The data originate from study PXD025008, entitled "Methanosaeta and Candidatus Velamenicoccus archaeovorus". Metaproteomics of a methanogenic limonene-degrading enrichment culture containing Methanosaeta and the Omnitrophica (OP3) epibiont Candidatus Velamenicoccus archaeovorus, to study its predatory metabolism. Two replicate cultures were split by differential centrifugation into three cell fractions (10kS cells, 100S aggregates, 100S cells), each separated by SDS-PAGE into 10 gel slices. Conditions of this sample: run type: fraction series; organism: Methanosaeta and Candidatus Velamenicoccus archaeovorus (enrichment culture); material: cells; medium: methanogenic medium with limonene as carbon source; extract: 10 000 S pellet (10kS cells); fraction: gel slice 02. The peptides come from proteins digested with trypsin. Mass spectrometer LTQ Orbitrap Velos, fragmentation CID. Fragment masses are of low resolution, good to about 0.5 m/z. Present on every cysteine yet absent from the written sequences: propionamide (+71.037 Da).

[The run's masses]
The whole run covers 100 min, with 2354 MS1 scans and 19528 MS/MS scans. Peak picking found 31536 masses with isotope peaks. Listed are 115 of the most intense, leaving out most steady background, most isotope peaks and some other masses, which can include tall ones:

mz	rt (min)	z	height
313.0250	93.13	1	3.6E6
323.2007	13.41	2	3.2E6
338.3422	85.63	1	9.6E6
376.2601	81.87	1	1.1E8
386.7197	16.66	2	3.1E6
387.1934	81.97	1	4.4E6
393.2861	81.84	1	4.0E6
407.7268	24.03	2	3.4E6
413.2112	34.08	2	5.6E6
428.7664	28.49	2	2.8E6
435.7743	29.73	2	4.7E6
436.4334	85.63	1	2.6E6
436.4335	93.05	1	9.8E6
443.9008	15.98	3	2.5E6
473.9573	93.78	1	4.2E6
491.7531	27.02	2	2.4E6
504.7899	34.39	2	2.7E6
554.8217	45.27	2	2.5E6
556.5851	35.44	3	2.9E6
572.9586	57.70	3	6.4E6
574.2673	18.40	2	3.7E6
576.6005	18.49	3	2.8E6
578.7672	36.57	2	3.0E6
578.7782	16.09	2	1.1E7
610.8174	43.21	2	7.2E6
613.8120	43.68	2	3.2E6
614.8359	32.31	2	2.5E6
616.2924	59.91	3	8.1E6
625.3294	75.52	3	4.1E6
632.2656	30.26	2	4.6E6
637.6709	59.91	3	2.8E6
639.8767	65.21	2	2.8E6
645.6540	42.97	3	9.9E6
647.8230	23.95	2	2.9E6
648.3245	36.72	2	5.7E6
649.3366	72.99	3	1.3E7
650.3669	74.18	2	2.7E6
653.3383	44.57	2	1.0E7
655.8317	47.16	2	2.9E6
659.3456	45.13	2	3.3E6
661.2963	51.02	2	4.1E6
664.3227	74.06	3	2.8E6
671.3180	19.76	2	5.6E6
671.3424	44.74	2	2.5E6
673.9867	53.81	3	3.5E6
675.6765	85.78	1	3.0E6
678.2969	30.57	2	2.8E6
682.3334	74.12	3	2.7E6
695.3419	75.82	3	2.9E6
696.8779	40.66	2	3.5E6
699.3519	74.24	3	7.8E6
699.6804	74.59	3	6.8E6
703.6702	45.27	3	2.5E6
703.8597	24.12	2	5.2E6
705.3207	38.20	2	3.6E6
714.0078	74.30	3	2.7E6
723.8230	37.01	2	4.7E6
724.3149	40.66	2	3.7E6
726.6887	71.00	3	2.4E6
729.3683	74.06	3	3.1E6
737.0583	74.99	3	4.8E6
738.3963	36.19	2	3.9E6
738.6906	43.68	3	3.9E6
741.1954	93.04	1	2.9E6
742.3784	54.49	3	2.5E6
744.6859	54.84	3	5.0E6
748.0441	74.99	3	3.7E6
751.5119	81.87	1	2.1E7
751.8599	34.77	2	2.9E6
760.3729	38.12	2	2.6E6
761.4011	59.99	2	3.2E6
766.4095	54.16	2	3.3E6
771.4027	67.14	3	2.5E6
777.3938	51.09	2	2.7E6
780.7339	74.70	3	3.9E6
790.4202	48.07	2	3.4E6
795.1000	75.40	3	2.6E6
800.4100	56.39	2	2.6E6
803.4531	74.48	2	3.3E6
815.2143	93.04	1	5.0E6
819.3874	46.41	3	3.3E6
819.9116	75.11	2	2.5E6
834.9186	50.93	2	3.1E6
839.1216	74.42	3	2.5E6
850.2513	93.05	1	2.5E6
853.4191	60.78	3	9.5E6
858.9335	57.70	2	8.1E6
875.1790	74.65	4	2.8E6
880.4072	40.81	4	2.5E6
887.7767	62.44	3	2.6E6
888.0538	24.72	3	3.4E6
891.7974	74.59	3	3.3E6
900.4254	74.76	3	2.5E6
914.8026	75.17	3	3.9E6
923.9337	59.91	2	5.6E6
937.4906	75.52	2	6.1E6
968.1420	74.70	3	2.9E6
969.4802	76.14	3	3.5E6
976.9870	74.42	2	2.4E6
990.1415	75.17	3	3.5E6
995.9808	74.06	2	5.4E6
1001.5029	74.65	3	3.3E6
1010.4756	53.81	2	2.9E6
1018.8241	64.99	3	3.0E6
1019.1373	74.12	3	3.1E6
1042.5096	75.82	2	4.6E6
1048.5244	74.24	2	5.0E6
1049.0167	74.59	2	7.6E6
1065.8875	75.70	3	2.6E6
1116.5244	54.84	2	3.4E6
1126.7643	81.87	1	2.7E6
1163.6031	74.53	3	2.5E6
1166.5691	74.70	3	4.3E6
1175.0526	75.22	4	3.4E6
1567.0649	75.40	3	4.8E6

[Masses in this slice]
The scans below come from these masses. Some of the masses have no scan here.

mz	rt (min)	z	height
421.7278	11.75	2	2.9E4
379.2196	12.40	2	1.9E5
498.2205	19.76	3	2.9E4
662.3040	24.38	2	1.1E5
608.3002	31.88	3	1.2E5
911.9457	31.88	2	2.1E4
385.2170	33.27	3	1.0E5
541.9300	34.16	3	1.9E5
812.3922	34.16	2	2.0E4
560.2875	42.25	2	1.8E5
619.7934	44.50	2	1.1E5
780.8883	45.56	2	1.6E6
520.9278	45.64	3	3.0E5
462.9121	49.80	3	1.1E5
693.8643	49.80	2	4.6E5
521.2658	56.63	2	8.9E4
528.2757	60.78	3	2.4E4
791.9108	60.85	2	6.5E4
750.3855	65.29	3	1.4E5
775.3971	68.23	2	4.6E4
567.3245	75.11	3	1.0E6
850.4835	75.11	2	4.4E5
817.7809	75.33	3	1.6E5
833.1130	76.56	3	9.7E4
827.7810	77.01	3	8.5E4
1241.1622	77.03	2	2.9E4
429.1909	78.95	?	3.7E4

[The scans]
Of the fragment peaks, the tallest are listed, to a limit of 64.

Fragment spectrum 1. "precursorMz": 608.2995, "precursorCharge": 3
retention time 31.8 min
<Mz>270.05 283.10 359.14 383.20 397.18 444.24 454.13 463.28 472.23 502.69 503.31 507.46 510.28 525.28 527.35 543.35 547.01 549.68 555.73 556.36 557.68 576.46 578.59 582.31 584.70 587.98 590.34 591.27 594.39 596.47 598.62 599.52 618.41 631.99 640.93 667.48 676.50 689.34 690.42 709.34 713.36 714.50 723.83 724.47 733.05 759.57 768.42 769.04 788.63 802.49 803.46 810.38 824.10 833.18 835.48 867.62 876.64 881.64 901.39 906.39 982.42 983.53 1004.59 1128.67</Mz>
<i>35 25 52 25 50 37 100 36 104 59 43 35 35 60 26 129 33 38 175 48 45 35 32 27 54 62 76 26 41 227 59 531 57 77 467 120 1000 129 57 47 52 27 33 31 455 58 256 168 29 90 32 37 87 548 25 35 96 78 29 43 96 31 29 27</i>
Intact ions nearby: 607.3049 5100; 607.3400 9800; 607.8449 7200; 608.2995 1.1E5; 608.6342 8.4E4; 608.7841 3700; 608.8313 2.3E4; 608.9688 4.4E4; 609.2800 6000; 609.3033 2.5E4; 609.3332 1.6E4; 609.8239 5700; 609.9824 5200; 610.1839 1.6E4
Proposed sequence: ASEALAAVKGDTDMSGATK (confidence 0.99)
Annotation: b4 = 359.14 | b5-H2O or y9-H2O(2+) = 454.13 | b5 = 472.23 | b11(2+) = 507.46 | b6-H2O = 525.28 | b6 = 543.35 | y11(2+) or y17(3+) = 555.73 | y6 = 594.39 | y12-H2O(2+) or b7-H2O = 596.47 | y13(2+) = 640.93 | y14-H2O(2+) = 667.48 | y14(2+) = 676.50 | y7 = 709.34 | b8 = 713.36 | b8+i = 714.50 | y15(2+) = 733.05 | y16(2+) = 768.42 | b17(2+) = 788.63 | y8 = 810.38 | y17-H2O(2+) = 824.10 | y17(2+) = 833.18 | y18(2+) = 876.64 | y10 = 982.42 | y10+i = 983.53

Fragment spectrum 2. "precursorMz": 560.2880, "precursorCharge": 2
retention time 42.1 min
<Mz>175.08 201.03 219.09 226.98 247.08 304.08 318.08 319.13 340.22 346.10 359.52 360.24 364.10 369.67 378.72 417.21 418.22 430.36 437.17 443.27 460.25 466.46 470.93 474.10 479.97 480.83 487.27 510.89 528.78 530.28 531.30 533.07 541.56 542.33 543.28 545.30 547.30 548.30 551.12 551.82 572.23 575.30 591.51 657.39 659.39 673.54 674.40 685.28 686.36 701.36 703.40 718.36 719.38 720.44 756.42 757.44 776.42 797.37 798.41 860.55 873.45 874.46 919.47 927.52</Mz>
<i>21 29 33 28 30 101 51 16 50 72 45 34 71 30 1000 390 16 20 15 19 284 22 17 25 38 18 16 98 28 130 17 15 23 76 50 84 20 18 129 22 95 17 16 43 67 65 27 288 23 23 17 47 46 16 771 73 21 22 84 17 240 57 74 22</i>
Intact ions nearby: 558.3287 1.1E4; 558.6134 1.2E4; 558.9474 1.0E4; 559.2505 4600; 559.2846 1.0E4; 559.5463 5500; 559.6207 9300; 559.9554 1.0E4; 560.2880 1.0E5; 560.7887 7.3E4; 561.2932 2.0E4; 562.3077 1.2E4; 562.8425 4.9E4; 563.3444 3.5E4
Proposed sequence: EAYPEILER (confidence 0.99)
Annotation: y1 = 175.08 | b2 = 201.03 | y2 = 304.08 | b3-H2O = 346.10 | b3 = 364.10 | y6(2+) = 378.72 | y3 = 417.21 | y3+i = 418.22 | y7(2+) = 460.25 | y4 = 530.28 | y4+i = 531.30 | prec-H2O(2+) = 551.12 | b5-H2O = 572.23 | y5 = 659.39 | b6-H2O = 685.28 | b6-H2O+i = 686.36 | y6 = 756.42 | y6+i = 757.44 | b7-H2O = 798.41 | y7 = 919.47 | b8-H2O = 927.52

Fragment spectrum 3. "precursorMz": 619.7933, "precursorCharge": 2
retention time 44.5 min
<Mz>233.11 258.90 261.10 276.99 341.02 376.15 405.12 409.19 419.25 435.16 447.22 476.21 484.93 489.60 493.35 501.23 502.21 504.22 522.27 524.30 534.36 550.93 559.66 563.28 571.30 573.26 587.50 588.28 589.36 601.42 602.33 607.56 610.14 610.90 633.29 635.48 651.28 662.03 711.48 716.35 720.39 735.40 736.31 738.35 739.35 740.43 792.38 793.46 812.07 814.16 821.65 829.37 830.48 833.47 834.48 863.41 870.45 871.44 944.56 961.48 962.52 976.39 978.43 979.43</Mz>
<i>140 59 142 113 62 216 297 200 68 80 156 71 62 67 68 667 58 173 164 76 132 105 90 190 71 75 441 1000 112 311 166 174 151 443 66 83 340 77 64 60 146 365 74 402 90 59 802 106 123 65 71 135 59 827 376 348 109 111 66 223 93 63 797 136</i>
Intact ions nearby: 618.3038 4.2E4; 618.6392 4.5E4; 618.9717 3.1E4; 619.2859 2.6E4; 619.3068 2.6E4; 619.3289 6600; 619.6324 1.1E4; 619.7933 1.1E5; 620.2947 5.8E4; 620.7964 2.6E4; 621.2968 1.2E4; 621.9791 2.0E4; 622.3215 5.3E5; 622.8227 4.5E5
Proposed sequence: IFDAGFSPGGDR (confidence 0.99)
Annotation: a2 = 233.11 | b2 = 261.10 | b3 = 376.15 | a4 = 419.25 | b4 = 447.22 | a5 = 476.21 | y5 = 501.23 | y5+i = 502.21 | b5 = 504.22 | y11(2+) = 563.28 | y6-NH3 = 571.30 | y6 = 588.28 | y6+i = 589.36 | prec-H2O(2+) = 610.90 | b6-H2O = 633.29 | b6 = 651.28 | b7-H2O = 720.39 | y7 = 735.40 | y7+i = 736.31 | b7 = 738.35 | b7+i = 739.35 | y8 = 792.38 | y8+i = 793.46 | y9 = 863.41 | y10 = 978.43 | y10+i = 979.43

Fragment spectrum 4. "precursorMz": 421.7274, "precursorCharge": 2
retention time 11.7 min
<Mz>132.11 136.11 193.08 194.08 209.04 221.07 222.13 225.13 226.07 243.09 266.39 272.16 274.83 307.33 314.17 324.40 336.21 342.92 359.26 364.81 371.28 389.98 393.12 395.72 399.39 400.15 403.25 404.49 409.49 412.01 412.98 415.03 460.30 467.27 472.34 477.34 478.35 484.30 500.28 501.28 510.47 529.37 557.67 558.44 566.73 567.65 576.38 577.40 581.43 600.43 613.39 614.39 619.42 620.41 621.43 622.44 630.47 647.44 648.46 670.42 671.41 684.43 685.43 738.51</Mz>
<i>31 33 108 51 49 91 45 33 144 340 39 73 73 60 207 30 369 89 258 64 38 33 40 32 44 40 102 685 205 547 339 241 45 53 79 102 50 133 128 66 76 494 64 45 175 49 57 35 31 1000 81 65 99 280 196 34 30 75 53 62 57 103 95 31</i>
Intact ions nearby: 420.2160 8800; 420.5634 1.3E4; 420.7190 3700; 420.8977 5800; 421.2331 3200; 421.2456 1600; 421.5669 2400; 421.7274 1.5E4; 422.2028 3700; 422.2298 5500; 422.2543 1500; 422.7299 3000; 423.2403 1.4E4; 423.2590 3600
Proposed sequence: NQAGLSPR (confidence 0.99)
Annotation: b2-H2O = 225.13 | b2-NH3 = 226.07 | b2 = 243.09 | y2 = 272.16 | b3 = 314.17 | y3 = 359.26 | b4 = 371.28 | b5-NH3 = 467.27 | y4 = 472.34 | b5 = 484.30 | y5 = 529.37 | y6 = 600.43

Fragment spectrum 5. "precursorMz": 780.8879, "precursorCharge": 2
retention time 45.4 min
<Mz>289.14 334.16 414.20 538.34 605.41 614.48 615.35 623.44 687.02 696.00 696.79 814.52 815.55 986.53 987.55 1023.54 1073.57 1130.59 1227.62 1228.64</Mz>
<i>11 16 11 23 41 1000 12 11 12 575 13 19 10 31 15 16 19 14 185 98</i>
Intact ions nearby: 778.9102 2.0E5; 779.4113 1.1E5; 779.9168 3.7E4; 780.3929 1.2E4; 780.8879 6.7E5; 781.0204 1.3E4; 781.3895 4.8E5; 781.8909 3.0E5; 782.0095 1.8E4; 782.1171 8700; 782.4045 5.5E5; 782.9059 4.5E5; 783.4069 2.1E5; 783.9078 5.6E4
Proposed sequence: AVYPGSGDYIYVTR (confidence 0.99)
Annotation: y4 = 538.34 | y11-H2O(2+) = 605.41 | y11(2+) = 614.48 | y12(2+) = 696.00 | y6 = 814.52 | y6+i = 815.55 | y8 = 986.53 | y8+i = 987.55 | b10 = 1023.54 | y11 = 1227.62 | y11+i = 1228.64

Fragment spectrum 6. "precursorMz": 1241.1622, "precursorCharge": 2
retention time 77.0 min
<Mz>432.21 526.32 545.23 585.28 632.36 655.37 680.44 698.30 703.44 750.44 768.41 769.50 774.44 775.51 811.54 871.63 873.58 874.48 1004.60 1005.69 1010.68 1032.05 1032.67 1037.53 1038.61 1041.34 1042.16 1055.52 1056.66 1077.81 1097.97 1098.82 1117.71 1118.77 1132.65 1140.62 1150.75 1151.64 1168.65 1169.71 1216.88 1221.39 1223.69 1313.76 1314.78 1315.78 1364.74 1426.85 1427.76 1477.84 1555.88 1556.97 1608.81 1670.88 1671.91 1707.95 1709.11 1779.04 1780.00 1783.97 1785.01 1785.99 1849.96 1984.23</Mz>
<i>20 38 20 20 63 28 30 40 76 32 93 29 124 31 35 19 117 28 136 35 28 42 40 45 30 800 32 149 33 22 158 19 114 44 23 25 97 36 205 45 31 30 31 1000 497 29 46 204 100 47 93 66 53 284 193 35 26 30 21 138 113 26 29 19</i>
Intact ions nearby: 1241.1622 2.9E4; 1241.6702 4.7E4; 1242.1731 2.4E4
Proposed sequence: SAEIPSLIDELPVLMVAASLAEGR (confidence 0.99)
Annotation: y4 = 432.21 | y5 = 545.23 | b6 = 585.28 | y6 = 632.36 | b7-H2O = 680.44 | b7 = 698.30 | y7 = 703.44 | y8 = 774.44 | y8+i = 775.51 | b8 = 811.54 | y9 = 873.58 | y9+i = 874.48 | y10 = 1004.60 | y10+i = 1005.69 | y20-H2O(2+) = 1032.05 | b10-H2O = 1037.53 | b10-H2O+i = 1038.61 | y20(2+) = 1041.34 | b10 = 1055.52 | b10+i = 1056.66 | y21(2+) = 1097.97 | y11 = 1117.71 | y11+i = 1118.77 | a11 = 1140.62 | b11-H2O = 1150.75 | b11 = 1168.65 | b11+i = 1169.71 | y13 = 1313.76 | y13+i = 1314.78 | b13 = 1364.74 | y14 = 1426.85 | y14+i = 1427.76 | b14 = 1477.84 | y15 = 1555.88 | y15+i = 1556.97 | b15 = 1608.81 | y16 = 1670.88 | y16+i = 1671.91 | b16 = 1707.95 | b16+i = 1709.11 | b17 = 1779.04 | b17+i = 1780.00 | y17 = 1783.97 | y17+i = 1785.01 | b18 = 1849.96

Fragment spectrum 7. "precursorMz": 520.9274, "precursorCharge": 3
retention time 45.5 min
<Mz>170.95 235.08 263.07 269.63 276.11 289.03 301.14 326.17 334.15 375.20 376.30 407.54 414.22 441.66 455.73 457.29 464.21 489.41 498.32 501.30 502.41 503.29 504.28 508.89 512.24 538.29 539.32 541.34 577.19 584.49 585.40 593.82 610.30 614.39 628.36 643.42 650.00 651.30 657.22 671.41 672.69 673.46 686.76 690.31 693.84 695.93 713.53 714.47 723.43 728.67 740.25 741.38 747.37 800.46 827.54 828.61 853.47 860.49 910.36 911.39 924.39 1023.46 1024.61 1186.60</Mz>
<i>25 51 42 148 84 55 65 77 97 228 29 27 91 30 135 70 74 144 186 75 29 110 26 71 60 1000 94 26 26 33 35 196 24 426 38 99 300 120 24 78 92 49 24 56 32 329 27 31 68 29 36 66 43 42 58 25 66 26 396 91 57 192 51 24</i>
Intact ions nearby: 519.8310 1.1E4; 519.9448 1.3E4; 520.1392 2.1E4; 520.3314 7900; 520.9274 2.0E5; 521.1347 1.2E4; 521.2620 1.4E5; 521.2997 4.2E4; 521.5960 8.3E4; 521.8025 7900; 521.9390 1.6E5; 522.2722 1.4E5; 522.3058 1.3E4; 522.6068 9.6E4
The same neutral mass as scan 5, at another charge and at about the same time. Recurring here: that scan's b10, y4, y11(2+) and y12(2+).
Proposed sequence: AVYPGSGDYIYVTR (confidence 0.98)
Annotation: b2 = 170.95 | y4(2+) = 269.63 | y2 = 276.11 | y5(2+) = 326.17 | b3 = 334.15 | y3 = 375.20 | y3+i = 376.30 | b4-NH3 = 414.22 | b9(2+) = 455.73 | b10-H2O(2+) = 503.29 | b10(2+) = 512.24 | y4 = 538.29 | y4+i = 539.32 | b11(2+) = 593.82 | y11(2+) = 614.39 | b12(2+) = 643.42 | y5 = 651.30 | b13(2+) = 693.84 | y12(2+) = 695.93 | b8 = 747.37 | b9 = 910.36 | b9+i = 911.39 | b10 = 1023.46 | b10+i = 1024.61 | b11 = 1186.60

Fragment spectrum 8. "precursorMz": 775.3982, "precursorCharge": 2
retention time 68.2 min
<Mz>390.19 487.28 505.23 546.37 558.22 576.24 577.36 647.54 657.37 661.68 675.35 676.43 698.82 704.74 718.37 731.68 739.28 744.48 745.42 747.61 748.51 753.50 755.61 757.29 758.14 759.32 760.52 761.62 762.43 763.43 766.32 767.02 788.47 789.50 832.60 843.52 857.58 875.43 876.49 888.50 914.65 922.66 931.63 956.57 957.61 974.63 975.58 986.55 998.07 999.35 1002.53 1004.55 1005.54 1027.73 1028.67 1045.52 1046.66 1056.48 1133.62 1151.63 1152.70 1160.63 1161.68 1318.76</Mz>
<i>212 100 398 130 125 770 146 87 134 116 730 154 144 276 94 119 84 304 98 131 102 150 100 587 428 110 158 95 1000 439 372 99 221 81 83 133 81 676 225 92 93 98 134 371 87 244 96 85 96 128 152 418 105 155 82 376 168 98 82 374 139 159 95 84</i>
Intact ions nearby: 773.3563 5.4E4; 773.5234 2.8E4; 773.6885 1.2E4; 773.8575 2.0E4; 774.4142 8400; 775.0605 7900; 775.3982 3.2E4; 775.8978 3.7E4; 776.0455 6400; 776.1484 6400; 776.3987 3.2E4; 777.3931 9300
Proposed sequence: GIDIFEISVADGTGR (confidence 0.99)
Annotation: y4 = 390.19 | y5-H2O = 487.28 | y5 = 505.23 | b5 = 546.37 | y6 = 576.24 | y6+i = 577.36 | b6-H2O or y7-H2O = 657.37 | y7 or b6 = 675.35 | y8 = 762.43 | y8+i = 763.43 | prec-H2O(2+) = 766.32 | b7 = 788.47 | b7+i = 789.50 | y9 = 875.43 | y9+i = 876.49 | b9-H2O = 956.57 | b9-H2O+i = 957.61 | b9 = 974.63 | b9+i = 975.58 | y10-H2O = 986.55 | y10 = 1004.55 | y10+i = 1005.54 | b10 = 1045.52 | b10+i = 1046.66 | y11-H2O = 1133.62 | y11 = 1151.63 | y11+i = 1152.70 | b11 = 1160.63 | b11+i = 1161.68 | b13 = 1318.76

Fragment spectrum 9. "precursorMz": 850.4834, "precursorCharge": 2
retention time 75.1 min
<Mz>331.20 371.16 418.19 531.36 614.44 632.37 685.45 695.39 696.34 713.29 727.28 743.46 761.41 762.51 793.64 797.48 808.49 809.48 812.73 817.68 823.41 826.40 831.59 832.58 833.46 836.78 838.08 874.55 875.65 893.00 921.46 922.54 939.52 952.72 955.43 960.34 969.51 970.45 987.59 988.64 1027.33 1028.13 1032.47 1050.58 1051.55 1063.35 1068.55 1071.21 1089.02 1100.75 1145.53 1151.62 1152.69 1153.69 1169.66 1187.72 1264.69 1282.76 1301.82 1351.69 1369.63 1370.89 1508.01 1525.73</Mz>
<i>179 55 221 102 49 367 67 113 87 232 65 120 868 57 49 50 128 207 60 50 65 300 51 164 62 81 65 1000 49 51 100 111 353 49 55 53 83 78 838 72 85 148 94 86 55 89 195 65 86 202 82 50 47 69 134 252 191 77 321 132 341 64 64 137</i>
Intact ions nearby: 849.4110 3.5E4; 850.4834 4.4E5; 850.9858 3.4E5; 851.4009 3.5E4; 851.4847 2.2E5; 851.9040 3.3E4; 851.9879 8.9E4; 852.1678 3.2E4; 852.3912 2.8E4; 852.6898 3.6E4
Proposed sequence: VADINSLLIETISGVR (confidence 0.99)
Annotation: y3 = 331.20 | a4 = 371.16 | y4 = 418.19 | y5 = 531.36 | y6-H2O = 614.44 | y6 = 632.37 | a7 = 685.45 | b7-H2O = 695.39 | b7 = 713.29 | y7-H2O = 743.46 | y7 = 761.41 | y7+i = 762.51 | b8-H2O = 808.49 | b8-NH3 = 809.48 | b8 = 826.40 | y8 = 874.55 | y8+i = 875.65 | b9-H2O = 921.46 | b9-NH3 = 922.54 | b9 = 939.52 | y9-H2O = 969.51 | y9 = 987.59 | y9+i = 988.64 | b10-H2O = 1050.58 | b10 = 1068.55 | y10 = 1100.75 | b11-H2O = 1151.62 | b11 = 1169.66 | y11 = 1187.72 | b12-H2O = 1264.69 | b12 = 1282.76 | y12 = 1301.82 | b13-H2O = 1351.69 | b13 = 1369.63 | b15 = 1525.73

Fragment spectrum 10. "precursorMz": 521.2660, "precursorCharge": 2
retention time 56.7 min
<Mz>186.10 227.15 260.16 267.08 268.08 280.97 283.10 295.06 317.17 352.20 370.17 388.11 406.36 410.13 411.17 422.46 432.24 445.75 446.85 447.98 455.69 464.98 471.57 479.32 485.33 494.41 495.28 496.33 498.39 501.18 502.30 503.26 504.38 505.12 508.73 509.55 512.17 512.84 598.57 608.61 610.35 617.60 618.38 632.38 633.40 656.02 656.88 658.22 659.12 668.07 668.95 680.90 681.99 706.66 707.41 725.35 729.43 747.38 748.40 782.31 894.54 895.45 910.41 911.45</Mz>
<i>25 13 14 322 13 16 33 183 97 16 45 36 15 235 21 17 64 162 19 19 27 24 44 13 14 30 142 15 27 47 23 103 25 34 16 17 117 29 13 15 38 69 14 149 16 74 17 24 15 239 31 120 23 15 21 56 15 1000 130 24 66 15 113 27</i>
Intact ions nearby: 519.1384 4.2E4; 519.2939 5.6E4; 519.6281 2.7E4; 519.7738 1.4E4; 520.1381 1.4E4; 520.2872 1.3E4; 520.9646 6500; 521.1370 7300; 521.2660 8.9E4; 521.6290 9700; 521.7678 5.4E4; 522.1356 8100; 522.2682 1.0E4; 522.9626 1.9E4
Proposed sequence: FFDISDGKI (confidence 0.99)
Annotation: a2 = 267.08 | b2 = 295.06 | y3 = 317.17 | b3 = 410.13 | b3+i = 411.17 | y4 = 432.24 | a4 = 495.28 | y5-H2O = 501.18 | prec-H2O(2+) = 512.17 | b5 = 610.35 | y6 = 632.38 | y6+i = 633.40 | b6-H2O = 707.41 | b6 = 725.35 | y7 = 747.38 | y7+i = 748.40 | b7 = 782.31 | y8 = 894.54 | y8+i = 895.45 | b8 = 910.41 | b8+i = 911.45

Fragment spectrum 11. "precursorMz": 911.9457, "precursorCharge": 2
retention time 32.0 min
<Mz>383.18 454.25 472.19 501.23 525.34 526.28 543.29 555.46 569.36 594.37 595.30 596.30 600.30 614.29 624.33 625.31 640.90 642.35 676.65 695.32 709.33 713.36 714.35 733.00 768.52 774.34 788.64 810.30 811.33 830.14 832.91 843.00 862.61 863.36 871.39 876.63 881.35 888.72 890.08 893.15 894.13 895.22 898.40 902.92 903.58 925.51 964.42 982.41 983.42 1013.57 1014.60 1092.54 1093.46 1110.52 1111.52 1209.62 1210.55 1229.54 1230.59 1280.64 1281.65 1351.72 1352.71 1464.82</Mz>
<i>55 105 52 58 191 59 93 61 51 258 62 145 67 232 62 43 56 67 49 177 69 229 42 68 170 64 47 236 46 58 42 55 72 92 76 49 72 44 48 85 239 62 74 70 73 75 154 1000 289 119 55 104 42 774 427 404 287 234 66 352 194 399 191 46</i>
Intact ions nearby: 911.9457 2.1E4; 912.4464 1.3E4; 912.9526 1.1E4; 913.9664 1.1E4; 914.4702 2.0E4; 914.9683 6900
The same neutral mass as scan 1, at another charge and at about the same time. The peaks in common include scan 1's y7, y8, y10, y13(2+), y15(2+), y16(2+), y17(2+) and y18(2+).
Proposed sequence: ASEALAAVKGDTDMSGATK (confidence 0.99)
Annotation: b5-H2O = 454.25 | b5 = 472.19 | b6-H2O = 525.34 | b6 = 543.29 | y6 = 594.37 | y6+i = 595.30 | b7-H2O = 596.30 | b7 = 614.29 | y13(2+) = 640.90 | b8-H2O = 695.32 | y7 = 709.33 | b8 = 713.36 | b8+i = 714.35 | y15(2+) = 733.00 | y16(2+) = 768.52 | y8 = 810.30 | y8+i = 811.33 | y17(2+) = 832.91 | y18(2+) = 876.63 | b10 = 898.40 | prec-H2O(2+) = 902.92 | y9 = 925.51 | y10-H2O = 964.42 | y10 = 982.41 | y10+i = 983.42 | b11 = 1013.57 | b11+i = 1014.60 | y11-H2O = 1092.54 | y11 = 1110.52 | y11+i = 1111.52 | y12 = 1209.62 | y12+i = 1210.55 | b13 = 1229.54 | b13+i = 1230.59 | y13 = 1280.64 | y13+i = 1281.65 | y14 = 1351.72 | y14+i = 1352.71 | y15 = 1464.82

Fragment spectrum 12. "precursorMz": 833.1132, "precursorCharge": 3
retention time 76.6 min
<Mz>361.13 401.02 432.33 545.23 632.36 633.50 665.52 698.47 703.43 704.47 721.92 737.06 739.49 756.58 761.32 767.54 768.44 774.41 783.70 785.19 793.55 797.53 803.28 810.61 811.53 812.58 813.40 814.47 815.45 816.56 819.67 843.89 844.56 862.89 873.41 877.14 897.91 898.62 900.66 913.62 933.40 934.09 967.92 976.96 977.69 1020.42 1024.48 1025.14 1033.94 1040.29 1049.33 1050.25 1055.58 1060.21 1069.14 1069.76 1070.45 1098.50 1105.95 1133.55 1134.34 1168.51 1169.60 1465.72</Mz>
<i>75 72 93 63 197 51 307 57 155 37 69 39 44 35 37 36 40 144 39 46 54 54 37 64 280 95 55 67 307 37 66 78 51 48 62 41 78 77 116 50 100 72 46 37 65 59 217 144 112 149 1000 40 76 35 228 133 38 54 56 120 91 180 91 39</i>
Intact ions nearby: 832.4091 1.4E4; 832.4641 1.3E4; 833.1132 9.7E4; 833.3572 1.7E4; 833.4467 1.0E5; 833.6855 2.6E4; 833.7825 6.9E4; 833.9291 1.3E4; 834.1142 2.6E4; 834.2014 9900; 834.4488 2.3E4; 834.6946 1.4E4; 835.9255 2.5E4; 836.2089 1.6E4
Relative to scan 6, the neutral mass is about 16.01 Da heavier. Recurring here: scan 6's b10, b11, y4, y5, y6, y7, y8 and y9. Moved by the same mass, divided by the ion's charge: that scan's y10 to 1020.42, y20(2+) to 1049.33.
Proposed sequence: SAEIPSLIDELPVLM[+15.9949]VAASLAEGR (confidence 0.99)
Annotation: y3 = 361.13 | y4 = 432.33 | y5 = 545.23 | y6 = 632.36 | y13(2+) = 665.52 | b7 = 698.47 | y7 = 703.43 | y7+i = 704.47 | y14(2+) = 721.92 | b14(2+) = 739.49 | y8 = 774.41 | b8-H2O = 793.55 | b8 = 811.53 | b8+i = 812.58 | y16(2+) = 843.89 | y9 = 873.41 | y17(2+) = 900.66 | b18(2+) = 933.40 | b19(2+) = 976.96 | y10 = 1020.42 | b20-H2O(2+) = 1024.48 | b20(2+) = 1033.94 | y20-H2O(2+) = 1040.29 | y20(2+) = 1049.33 | b10 = 1055.58 | b21-H2O(2+) = 1060.21 | b21(2+) = 1069.14 | y11 or b22(2+) = 1133.55 | b11 = 1168.51 | b11+i = 1169.60

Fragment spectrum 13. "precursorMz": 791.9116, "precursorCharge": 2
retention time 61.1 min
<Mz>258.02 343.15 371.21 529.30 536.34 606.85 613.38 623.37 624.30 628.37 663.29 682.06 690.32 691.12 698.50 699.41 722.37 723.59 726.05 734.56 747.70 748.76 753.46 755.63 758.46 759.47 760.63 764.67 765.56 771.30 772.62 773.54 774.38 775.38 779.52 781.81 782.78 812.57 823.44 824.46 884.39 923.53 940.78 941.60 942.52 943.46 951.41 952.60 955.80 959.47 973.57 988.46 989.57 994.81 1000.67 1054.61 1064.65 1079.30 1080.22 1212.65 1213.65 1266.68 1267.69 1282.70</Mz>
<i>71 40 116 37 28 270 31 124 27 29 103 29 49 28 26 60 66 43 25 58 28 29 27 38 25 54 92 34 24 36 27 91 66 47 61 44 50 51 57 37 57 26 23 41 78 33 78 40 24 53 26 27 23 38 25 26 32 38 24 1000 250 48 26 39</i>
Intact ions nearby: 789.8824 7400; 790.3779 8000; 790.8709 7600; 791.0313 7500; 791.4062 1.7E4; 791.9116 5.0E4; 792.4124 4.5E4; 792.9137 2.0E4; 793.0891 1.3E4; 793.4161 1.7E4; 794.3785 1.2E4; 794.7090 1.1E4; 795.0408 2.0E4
Proposed sequence: DAAIPDGMIAVDIGPK (confidence 0.99)
Annotation: b3 = 258.02 | a4 = 343.15 | b4 = 371.21 | y5 = 529.30 | y12(2+) = 606.85 | b7-NH3 = 623.37 | b7-NH3+i = 624.30 | y6 = 628.37 | y13(2+) = 663.29 | y7 = 699.41 | b8 = 771.30 | y8 = 812.57 | b9 = 884.39 | y10 = 1000.67 | b11 = 1054.61 | y12 = 1212.65 | y12+i = 1213.65 | b13 = 1282.70

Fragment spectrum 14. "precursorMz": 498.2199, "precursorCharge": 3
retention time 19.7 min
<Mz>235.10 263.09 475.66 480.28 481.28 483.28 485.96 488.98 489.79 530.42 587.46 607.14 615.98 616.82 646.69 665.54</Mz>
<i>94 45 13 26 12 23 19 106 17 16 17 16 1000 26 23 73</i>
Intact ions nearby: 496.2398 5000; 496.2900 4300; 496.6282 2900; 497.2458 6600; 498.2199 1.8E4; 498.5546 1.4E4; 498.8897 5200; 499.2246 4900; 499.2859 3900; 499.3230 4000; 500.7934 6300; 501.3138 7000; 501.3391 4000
Proposed sequence: YVGNAEHMDEATR (confidence 0.90)
Annotation: a2 = 235.10 | b2 = 263.09 | y11(2+) = 615.98 | y12(2+) = 665.54

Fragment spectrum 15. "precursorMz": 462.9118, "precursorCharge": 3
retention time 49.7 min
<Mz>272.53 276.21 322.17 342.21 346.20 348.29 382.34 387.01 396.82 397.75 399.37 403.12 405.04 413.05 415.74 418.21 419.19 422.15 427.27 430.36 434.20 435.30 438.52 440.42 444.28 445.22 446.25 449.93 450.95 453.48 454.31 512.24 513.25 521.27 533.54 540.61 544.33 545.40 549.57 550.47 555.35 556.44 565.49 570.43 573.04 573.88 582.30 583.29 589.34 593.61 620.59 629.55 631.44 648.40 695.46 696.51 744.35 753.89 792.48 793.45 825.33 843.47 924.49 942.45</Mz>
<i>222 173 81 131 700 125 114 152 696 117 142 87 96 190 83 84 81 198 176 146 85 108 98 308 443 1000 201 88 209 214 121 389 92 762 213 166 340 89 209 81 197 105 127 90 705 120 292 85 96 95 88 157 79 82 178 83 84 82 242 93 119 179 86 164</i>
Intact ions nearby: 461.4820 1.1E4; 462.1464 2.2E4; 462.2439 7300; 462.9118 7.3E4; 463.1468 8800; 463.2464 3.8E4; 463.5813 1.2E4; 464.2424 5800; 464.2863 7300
Proposed sequence: EASDLDLVVVGNR (confidence 0.99)
Annotation: y6(2+) = 322.17 | y3 = 346.20 | b4 = 403.12 | b8(2+) = 422.15 | y4-H2O or y8-H2O(2+) = 427.27 | y4 = 445.22 | y4+i = 446.25 | b10-H2O(2+) = 512.24 | b10(2+) = 521.27 | y5 = 544.33 | y5+i = 545.40 | y12(2+) = 629.55 | b6 = 631.44 | b7 = 744.35 | b8 = 843.47 | b9 = 942.45

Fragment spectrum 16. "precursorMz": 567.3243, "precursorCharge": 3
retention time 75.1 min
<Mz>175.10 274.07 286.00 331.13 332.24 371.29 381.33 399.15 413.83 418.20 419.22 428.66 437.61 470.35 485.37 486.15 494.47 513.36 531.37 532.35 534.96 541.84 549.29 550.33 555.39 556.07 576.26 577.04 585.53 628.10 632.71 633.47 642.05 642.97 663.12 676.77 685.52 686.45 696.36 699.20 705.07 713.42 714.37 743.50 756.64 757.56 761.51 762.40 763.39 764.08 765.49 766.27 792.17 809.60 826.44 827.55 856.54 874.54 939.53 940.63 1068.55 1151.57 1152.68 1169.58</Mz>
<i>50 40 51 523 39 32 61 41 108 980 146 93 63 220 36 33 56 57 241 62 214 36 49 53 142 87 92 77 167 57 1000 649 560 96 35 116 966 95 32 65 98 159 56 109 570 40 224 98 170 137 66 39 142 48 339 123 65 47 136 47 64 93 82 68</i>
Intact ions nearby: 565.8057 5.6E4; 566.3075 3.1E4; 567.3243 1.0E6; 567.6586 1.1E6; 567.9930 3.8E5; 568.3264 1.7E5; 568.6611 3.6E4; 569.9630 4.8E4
Same neutral mass as scan 9, at another charge and at about the same time. Shared peaks include that scan's b9, b10, b11, y3, y4, y5, y7 and y8.
Proposed sequence: VADINSLLIETISGVR (confidence 0.99)
Annotation: y1 = 175.10 | y2 = 274.07 | b3 = 286.00 | y3 = 331.13 | b4 = 399.15 | b8(2+) = 413.83 | y4 = 418.20 | y4+i = 419.22 | b9(2+) = 470.35 | y9(2+) = 494.47 | y5 = 531.37 | y5+i = 532.35 | b10(2+) = 534.96 | y10-H2O(2+) = 541.84 | b11-H2O(2+) = 576.26 | b11(2+) or y11-H2O(2+) = 585.53 | b12(2+) = 642.05 | b13(2+) = 685.52 | b7-NH3 = 696.36 | b14-H2O(2+) = 705.07 | b7 = 713.42 | b7+i = 714.37 | y7-H2O = 743.50 | y14-H2O(2+) = 756.64 | y7 = 761.51 | y7+i = 762.40 | b15(2+) = 763.39 | y14(2+) = 765.49 | y15-H2O(2+) = 792.17 | b8 = 826.44 | b8+i = 827.55 | y8-H2O = 856.54 | y8 = 874.54 | b9 = 939.53 | b9+i = 940.63 | b10 = 1068.55 | b11-H2O = 1151.57 | b11-H2O+i = 1152.68 | b11 = 1169.58

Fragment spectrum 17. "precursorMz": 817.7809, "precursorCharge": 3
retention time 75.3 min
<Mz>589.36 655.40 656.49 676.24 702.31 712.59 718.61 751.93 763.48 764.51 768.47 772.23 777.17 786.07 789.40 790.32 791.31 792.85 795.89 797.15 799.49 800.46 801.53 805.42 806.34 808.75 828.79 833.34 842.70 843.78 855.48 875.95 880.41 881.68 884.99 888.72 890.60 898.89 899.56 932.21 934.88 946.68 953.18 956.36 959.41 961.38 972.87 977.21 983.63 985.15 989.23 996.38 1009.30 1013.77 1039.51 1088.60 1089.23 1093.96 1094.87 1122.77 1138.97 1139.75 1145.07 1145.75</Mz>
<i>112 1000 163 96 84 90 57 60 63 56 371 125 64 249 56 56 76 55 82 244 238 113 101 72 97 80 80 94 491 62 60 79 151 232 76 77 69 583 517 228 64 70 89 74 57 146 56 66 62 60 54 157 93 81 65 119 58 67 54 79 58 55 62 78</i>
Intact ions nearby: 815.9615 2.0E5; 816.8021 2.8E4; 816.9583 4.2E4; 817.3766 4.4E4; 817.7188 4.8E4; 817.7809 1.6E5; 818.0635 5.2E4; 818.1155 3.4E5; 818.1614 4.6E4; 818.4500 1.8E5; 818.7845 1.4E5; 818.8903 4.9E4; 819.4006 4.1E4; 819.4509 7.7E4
Proposed sequence: VYVGDLKGEFISDFILPALQAR (confidence 0.90)
Annotation: y6 = 655.40 | y6+i = 656.49 | b13(2+) = 712.59 | y7 = 768.47 | b14(2+) = 786.07 | b15(2+) = 842.70 | y8 = 881.68 | b16(2+) = 898.89 | b9 = 961.38

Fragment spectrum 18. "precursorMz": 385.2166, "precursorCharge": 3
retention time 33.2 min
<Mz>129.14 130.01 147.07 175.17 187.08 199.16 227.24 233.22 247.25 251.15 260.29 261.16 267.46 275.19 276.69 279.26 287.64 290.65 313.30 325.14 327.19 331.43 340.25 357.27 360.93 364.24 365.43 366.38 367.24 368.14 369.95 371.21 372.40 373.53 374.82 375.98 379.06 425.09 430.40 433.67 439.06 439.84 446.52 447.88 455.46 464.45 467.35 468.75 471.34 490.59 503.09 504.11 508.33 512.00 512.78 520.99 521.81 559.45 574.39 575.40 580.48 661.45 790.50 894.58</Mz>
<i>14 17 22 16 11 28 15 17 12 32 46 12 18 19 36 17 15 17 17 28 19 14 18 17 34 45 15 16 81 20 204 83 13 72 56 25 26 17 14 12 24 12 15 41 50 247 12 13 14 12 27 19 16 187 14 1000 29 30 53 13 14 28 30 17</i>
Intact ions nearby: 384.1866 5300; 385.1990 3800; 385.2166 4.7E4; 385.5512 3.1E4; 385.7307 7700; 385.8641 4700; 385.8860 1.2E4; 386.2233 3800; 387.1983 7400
Proposed sequence: LLHESWQIK (confidence 0.99)
Annotation: y1 = 147.07 | a2 = 199.16 | y2 = 260.29 | b3 = 364.24 | b3+i = 365.43 | y3-NH3 = 371.21 | y3-NH3+i = 372.40 | b6-H2O(2+) = 374.82 | b7(2+) = 447.88 | y7-H2O(2+) = 455.46 | y7(2+) = 464.45 | y8-H2O(2+) = 512.00 | y8(2+) = 520.99 | y4 = 574.39 | y4+i = 575.40 | y5 = 661.45 | y6 = 790.50

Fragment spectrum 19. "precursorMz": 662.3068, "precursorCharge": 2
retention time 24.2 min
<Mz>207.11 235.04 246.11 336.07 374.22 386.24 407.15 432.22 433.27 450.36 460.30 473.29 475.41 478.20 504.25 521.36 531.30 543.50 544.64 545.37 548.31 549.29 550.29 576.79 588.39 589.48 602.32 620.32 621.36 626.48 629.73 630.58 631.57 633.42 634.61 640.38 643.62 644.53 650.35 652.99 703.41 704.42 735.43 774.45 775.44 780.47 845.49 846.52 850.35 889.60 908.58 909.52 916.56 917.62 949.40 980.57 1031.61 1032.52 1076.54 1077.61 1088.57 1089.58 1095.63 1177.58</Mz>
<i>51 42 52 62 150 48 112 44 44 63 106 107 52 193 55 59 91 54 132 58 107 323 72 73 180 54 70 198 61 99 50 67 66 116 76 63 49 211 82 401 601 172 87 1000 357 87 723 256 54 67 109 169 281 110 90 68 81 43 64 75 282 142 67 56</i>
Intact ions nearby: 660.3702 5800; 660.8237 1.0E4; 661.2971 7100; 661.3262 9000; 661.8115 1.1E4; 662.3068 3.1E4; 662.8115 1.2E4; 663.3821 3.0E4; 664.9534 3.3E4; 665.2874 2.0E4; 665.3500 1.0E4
Proposed sequence: DLDAEM[+15.9949]GTQVTK (confidence 0.90); AYGDAAADDVQAR selected as M+1 (confidence 0.05)
Different peptides fit this precursor.
Annotation for the leading candidate: y4 = 475.41 | y10(2+) = 548.31 | y6 = 633.42 | prec-H2O(2+) = 652.99 | y7 = 780.47 | y8 = 909.52 | y9 = 980.57 | b10 = 1076.54 | y10-H2O = 1077.61 | y10 = 1095.63 | b11 = 1177.58

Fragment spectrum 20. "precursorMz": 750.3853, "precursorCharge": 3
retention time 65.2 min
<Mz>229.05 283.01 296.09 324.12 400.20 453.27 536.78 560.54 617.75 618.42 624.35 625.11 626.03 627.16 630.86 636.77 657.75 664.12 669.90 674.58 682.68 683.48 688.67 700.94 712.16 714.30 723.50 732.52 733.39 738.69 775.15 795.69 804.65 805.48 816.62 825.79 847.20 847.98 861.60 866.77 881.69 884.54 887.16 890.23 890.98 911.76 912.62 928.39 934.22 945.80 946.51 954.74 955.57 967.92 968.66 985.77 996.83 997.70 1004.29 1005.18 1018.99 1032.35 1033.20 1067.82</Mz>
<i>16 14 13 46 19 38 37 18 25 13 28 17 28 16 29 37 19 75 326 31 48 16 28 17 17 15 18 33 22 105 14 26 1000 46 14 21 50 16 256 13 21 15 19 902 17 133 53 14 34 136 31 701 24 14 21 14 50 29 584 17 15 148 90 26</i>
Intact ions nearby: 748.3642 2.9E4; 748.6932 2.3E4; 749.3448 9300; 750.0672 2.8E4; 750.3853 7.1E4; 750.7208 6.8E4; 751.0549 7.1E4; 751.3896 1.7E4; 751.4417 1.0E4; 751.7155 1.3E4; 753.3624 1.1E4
Proposed sequence: EIVEGNPYLDQVIVFDKDR (confidence 0.90)
Annotation: b3-H2O = 324.12 | b4-H2O = 453.27 | y13(3+) = 536.78 | y10(2+) = 617.75 | b6-H2O = 624.35 | y17(3+) = 669.90 | y11(2+) = 674.58 | y13(2+) = 804.65 | y14(2+) = 861.60 | y15(2+) = 890.23 | y16-H2O(2+) or y16-NH3(2+) = 945.80 | y16(2+) = 954.74 | y17(2+) = 1004.29

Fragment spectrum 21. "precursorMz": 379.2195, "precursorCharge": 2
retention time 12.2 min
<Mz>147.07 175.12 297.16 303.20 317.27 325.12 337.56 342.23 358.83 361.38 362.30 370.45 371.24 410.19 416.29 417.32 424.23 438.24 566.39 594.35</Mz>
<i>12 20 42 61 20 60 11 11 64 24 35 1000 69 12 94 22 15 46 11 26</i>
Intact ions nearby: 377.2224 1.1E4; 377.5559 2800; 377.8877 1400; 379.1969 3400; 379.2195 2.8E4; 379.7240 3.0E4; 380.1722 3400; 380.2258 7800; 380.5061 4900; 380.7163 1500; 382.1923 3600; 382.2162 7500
Proposed sequence: QGGVLQR (confidence 0.70)
Annotation: y1 = 175.12 | y2 = 303.20 | b4-NH3 = 325.12 | b4 = 342.23 | prec-H2O(2+) = 370.45 | y3 = 416.29 | y3+i = 417.32 | b5-NH3 = 438.24

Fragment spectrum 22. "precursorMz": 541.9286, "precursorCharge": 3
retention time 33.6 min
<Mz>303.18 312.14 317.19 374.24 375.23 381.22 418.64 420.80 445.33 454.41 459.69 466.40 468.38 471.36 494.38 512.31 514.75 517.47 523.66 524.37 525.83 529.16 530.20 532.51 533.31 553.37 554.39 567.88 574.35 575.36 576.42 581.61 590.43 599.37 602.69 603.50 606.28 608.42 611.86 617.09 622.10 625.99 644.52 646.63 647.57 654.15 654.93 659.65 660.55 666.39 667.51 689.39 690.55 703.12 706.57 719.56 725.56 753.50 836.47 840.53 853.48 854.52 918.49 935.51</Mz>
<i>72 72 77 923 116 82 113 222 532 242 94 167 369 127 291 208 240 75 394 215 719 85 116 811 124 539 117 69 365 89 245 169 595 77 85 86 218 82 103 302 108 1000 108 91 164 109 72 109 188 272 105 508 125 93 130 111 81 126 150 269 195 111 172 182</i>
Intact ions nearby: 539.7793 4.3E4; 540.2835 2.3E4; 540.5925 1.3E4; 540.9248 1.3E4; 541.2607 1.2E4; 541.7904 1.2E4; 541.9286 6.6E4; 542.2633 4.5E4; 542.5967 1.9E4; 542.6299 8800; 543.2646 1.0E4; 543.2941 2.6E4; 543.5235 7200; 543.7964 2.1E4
Proposed sequence: ADIGHDINVDEAGAAR (confidence 0.99)
Annotation: y3 = 317.19 | y4 = 374.24 | y4+i = 375.23 | y5 = 445.33 | b9(2+) = 468.38 | b5 = 494.38 | b10(2+) = 525.83 | y6 = 574.35 | y6+i = 575.36 | b11(2+) = 590.43 | b12-H2O(2+) = 617.09 | b12(2+) = 625.99 | y7 = 689.39 | y7+i = 690.55 | y14(2+) = 719.56 | b15(2+) = 725.56 | b8 = 836.47 | b9 = 935.51

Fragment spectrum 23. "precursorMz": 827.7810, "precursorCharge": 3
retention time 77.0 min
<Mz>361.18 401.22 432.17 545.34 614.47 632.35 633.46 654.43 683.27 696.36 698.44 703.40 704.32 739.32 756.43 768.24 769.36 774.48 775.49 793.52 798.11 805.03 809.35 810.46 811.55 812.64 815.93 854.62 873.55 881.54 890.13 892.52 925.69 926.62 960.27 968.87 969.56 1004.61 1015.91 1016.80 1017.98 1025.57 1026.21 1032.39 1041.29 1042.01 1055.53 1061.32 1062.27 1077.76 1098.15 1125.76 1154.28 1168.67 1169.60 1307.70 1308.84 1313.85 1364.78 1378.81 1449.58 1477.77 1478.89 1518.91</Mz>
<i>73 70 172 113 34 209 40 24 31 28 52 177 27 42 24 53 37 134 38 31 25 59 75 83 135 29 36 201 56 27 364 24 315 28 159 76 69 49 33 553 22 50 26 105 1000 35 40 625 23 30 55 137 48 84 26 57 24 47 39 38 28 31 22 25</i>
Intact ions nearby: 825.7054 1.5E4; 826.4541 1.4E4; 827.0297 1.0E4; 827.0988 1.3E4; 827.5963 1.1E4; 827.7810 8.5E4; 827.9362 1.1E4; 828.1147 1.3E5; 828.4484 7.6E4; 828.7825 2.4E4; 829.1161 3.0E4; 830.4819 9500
The same neutral mass as scan 6, in a different charge state and at about the same time. Recurring here: scan 6's y5, y6, y7, y8, y9, y10, y13 and y20(2+).
Proposed sequence: SAEIPSLIDELPVLMVAASLAEGR (confidence 0.99)
Annotation: y3 = 361.18 | b4 = 401.22 | y4 = 432.17 | y5 = 545.34 | y6 = 632.35 | b7 = 698.44 | y7 = 703.40 | y7+i = 704.32 | y8-H2O = 756.43 | y8 = 774.48 | y8+i = 775.49 | b8-H2O = 793.52 | b15(2+) = 805.03 | b8 = 811.55 | b8+i = 812.64 | b16(2+) = 854.62 | y9 = 873.55 | b17(2+) = 890.13 | y17(2+) = 892.52 | b18(2+) = 925.69 | b19-H2O(2+) = 960.27 | y10 = 1004.61 | b20-H2O(2+) = 1016.80 | b20(2+) = 1025.57 | y20-H2O(2+) or y20-NH3(2+) = 1032.39 | y20(2+) = 1041.29 | b10 = 1055.53 | b21(2+) = 1061.32 | b22(2+) = 1125.76 | b23(2+) = 1154.28 | b11 = 1168.67 | b11+i = 1169.60 | y13 = 1313.85 | b13 = 1364.78 | b14 = 1477.77 | b14+i = 1478.89

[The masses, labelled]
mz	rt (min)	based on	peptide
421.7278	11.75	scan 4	NQAGLSPR
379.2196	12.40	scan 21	QGGVLQR (uncertain)
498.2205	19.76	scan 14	YVGNAEHMDEATR
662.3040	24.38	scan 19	DLDAEM[+15.9949]GTQVTK
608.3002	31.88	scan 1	ASEALAAVKGDTDMSGATK
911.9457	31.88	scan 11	ASEALAAVKGDTDMSGATK
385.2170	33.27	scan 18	LLHESWQIK
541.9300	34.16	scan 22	ADIGHDINVDEAGAAR
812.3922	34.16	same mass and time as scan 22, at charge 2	ADIGHDINVDEAGAAR
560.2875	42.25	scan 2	EAYPEILER
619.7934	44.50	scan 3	IFDAGFSPGGDR
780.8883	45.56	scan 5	AVYPGSGDYIYVTR
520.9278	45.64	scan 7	AVYPGSGDYIYVTR
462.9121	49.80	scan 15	EASDLDLVVVGNR
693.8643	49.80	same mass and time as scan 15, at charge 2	EASDLDLVVVGNR
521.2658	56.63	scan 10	FFDISDGKI
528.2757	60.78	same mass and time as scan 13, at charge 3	DAAIPDGMIAVDIGPK
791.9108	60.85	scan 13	DAAIPDGMIAVDIGPK
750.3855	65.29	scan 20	EIVEGNPYLDQVIVFDKDR
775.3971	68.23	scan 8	GIDIFEISVADGTGR
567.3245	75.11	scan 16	VADINSLLIETISGVR
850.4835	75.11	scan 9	VADINSLLIETISGVR
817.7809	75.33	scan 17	VYVGDLKGEFISDFILPALQAR
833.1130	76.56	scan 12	SAEIPSLIDELPVLM[+15.9949]VAASLAEGR
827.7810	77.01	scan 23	SAEIPSLIDELPVLMVAASLAEGR
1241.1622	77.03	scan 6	SAEIPSLIDELPVLMVAASLAEGR
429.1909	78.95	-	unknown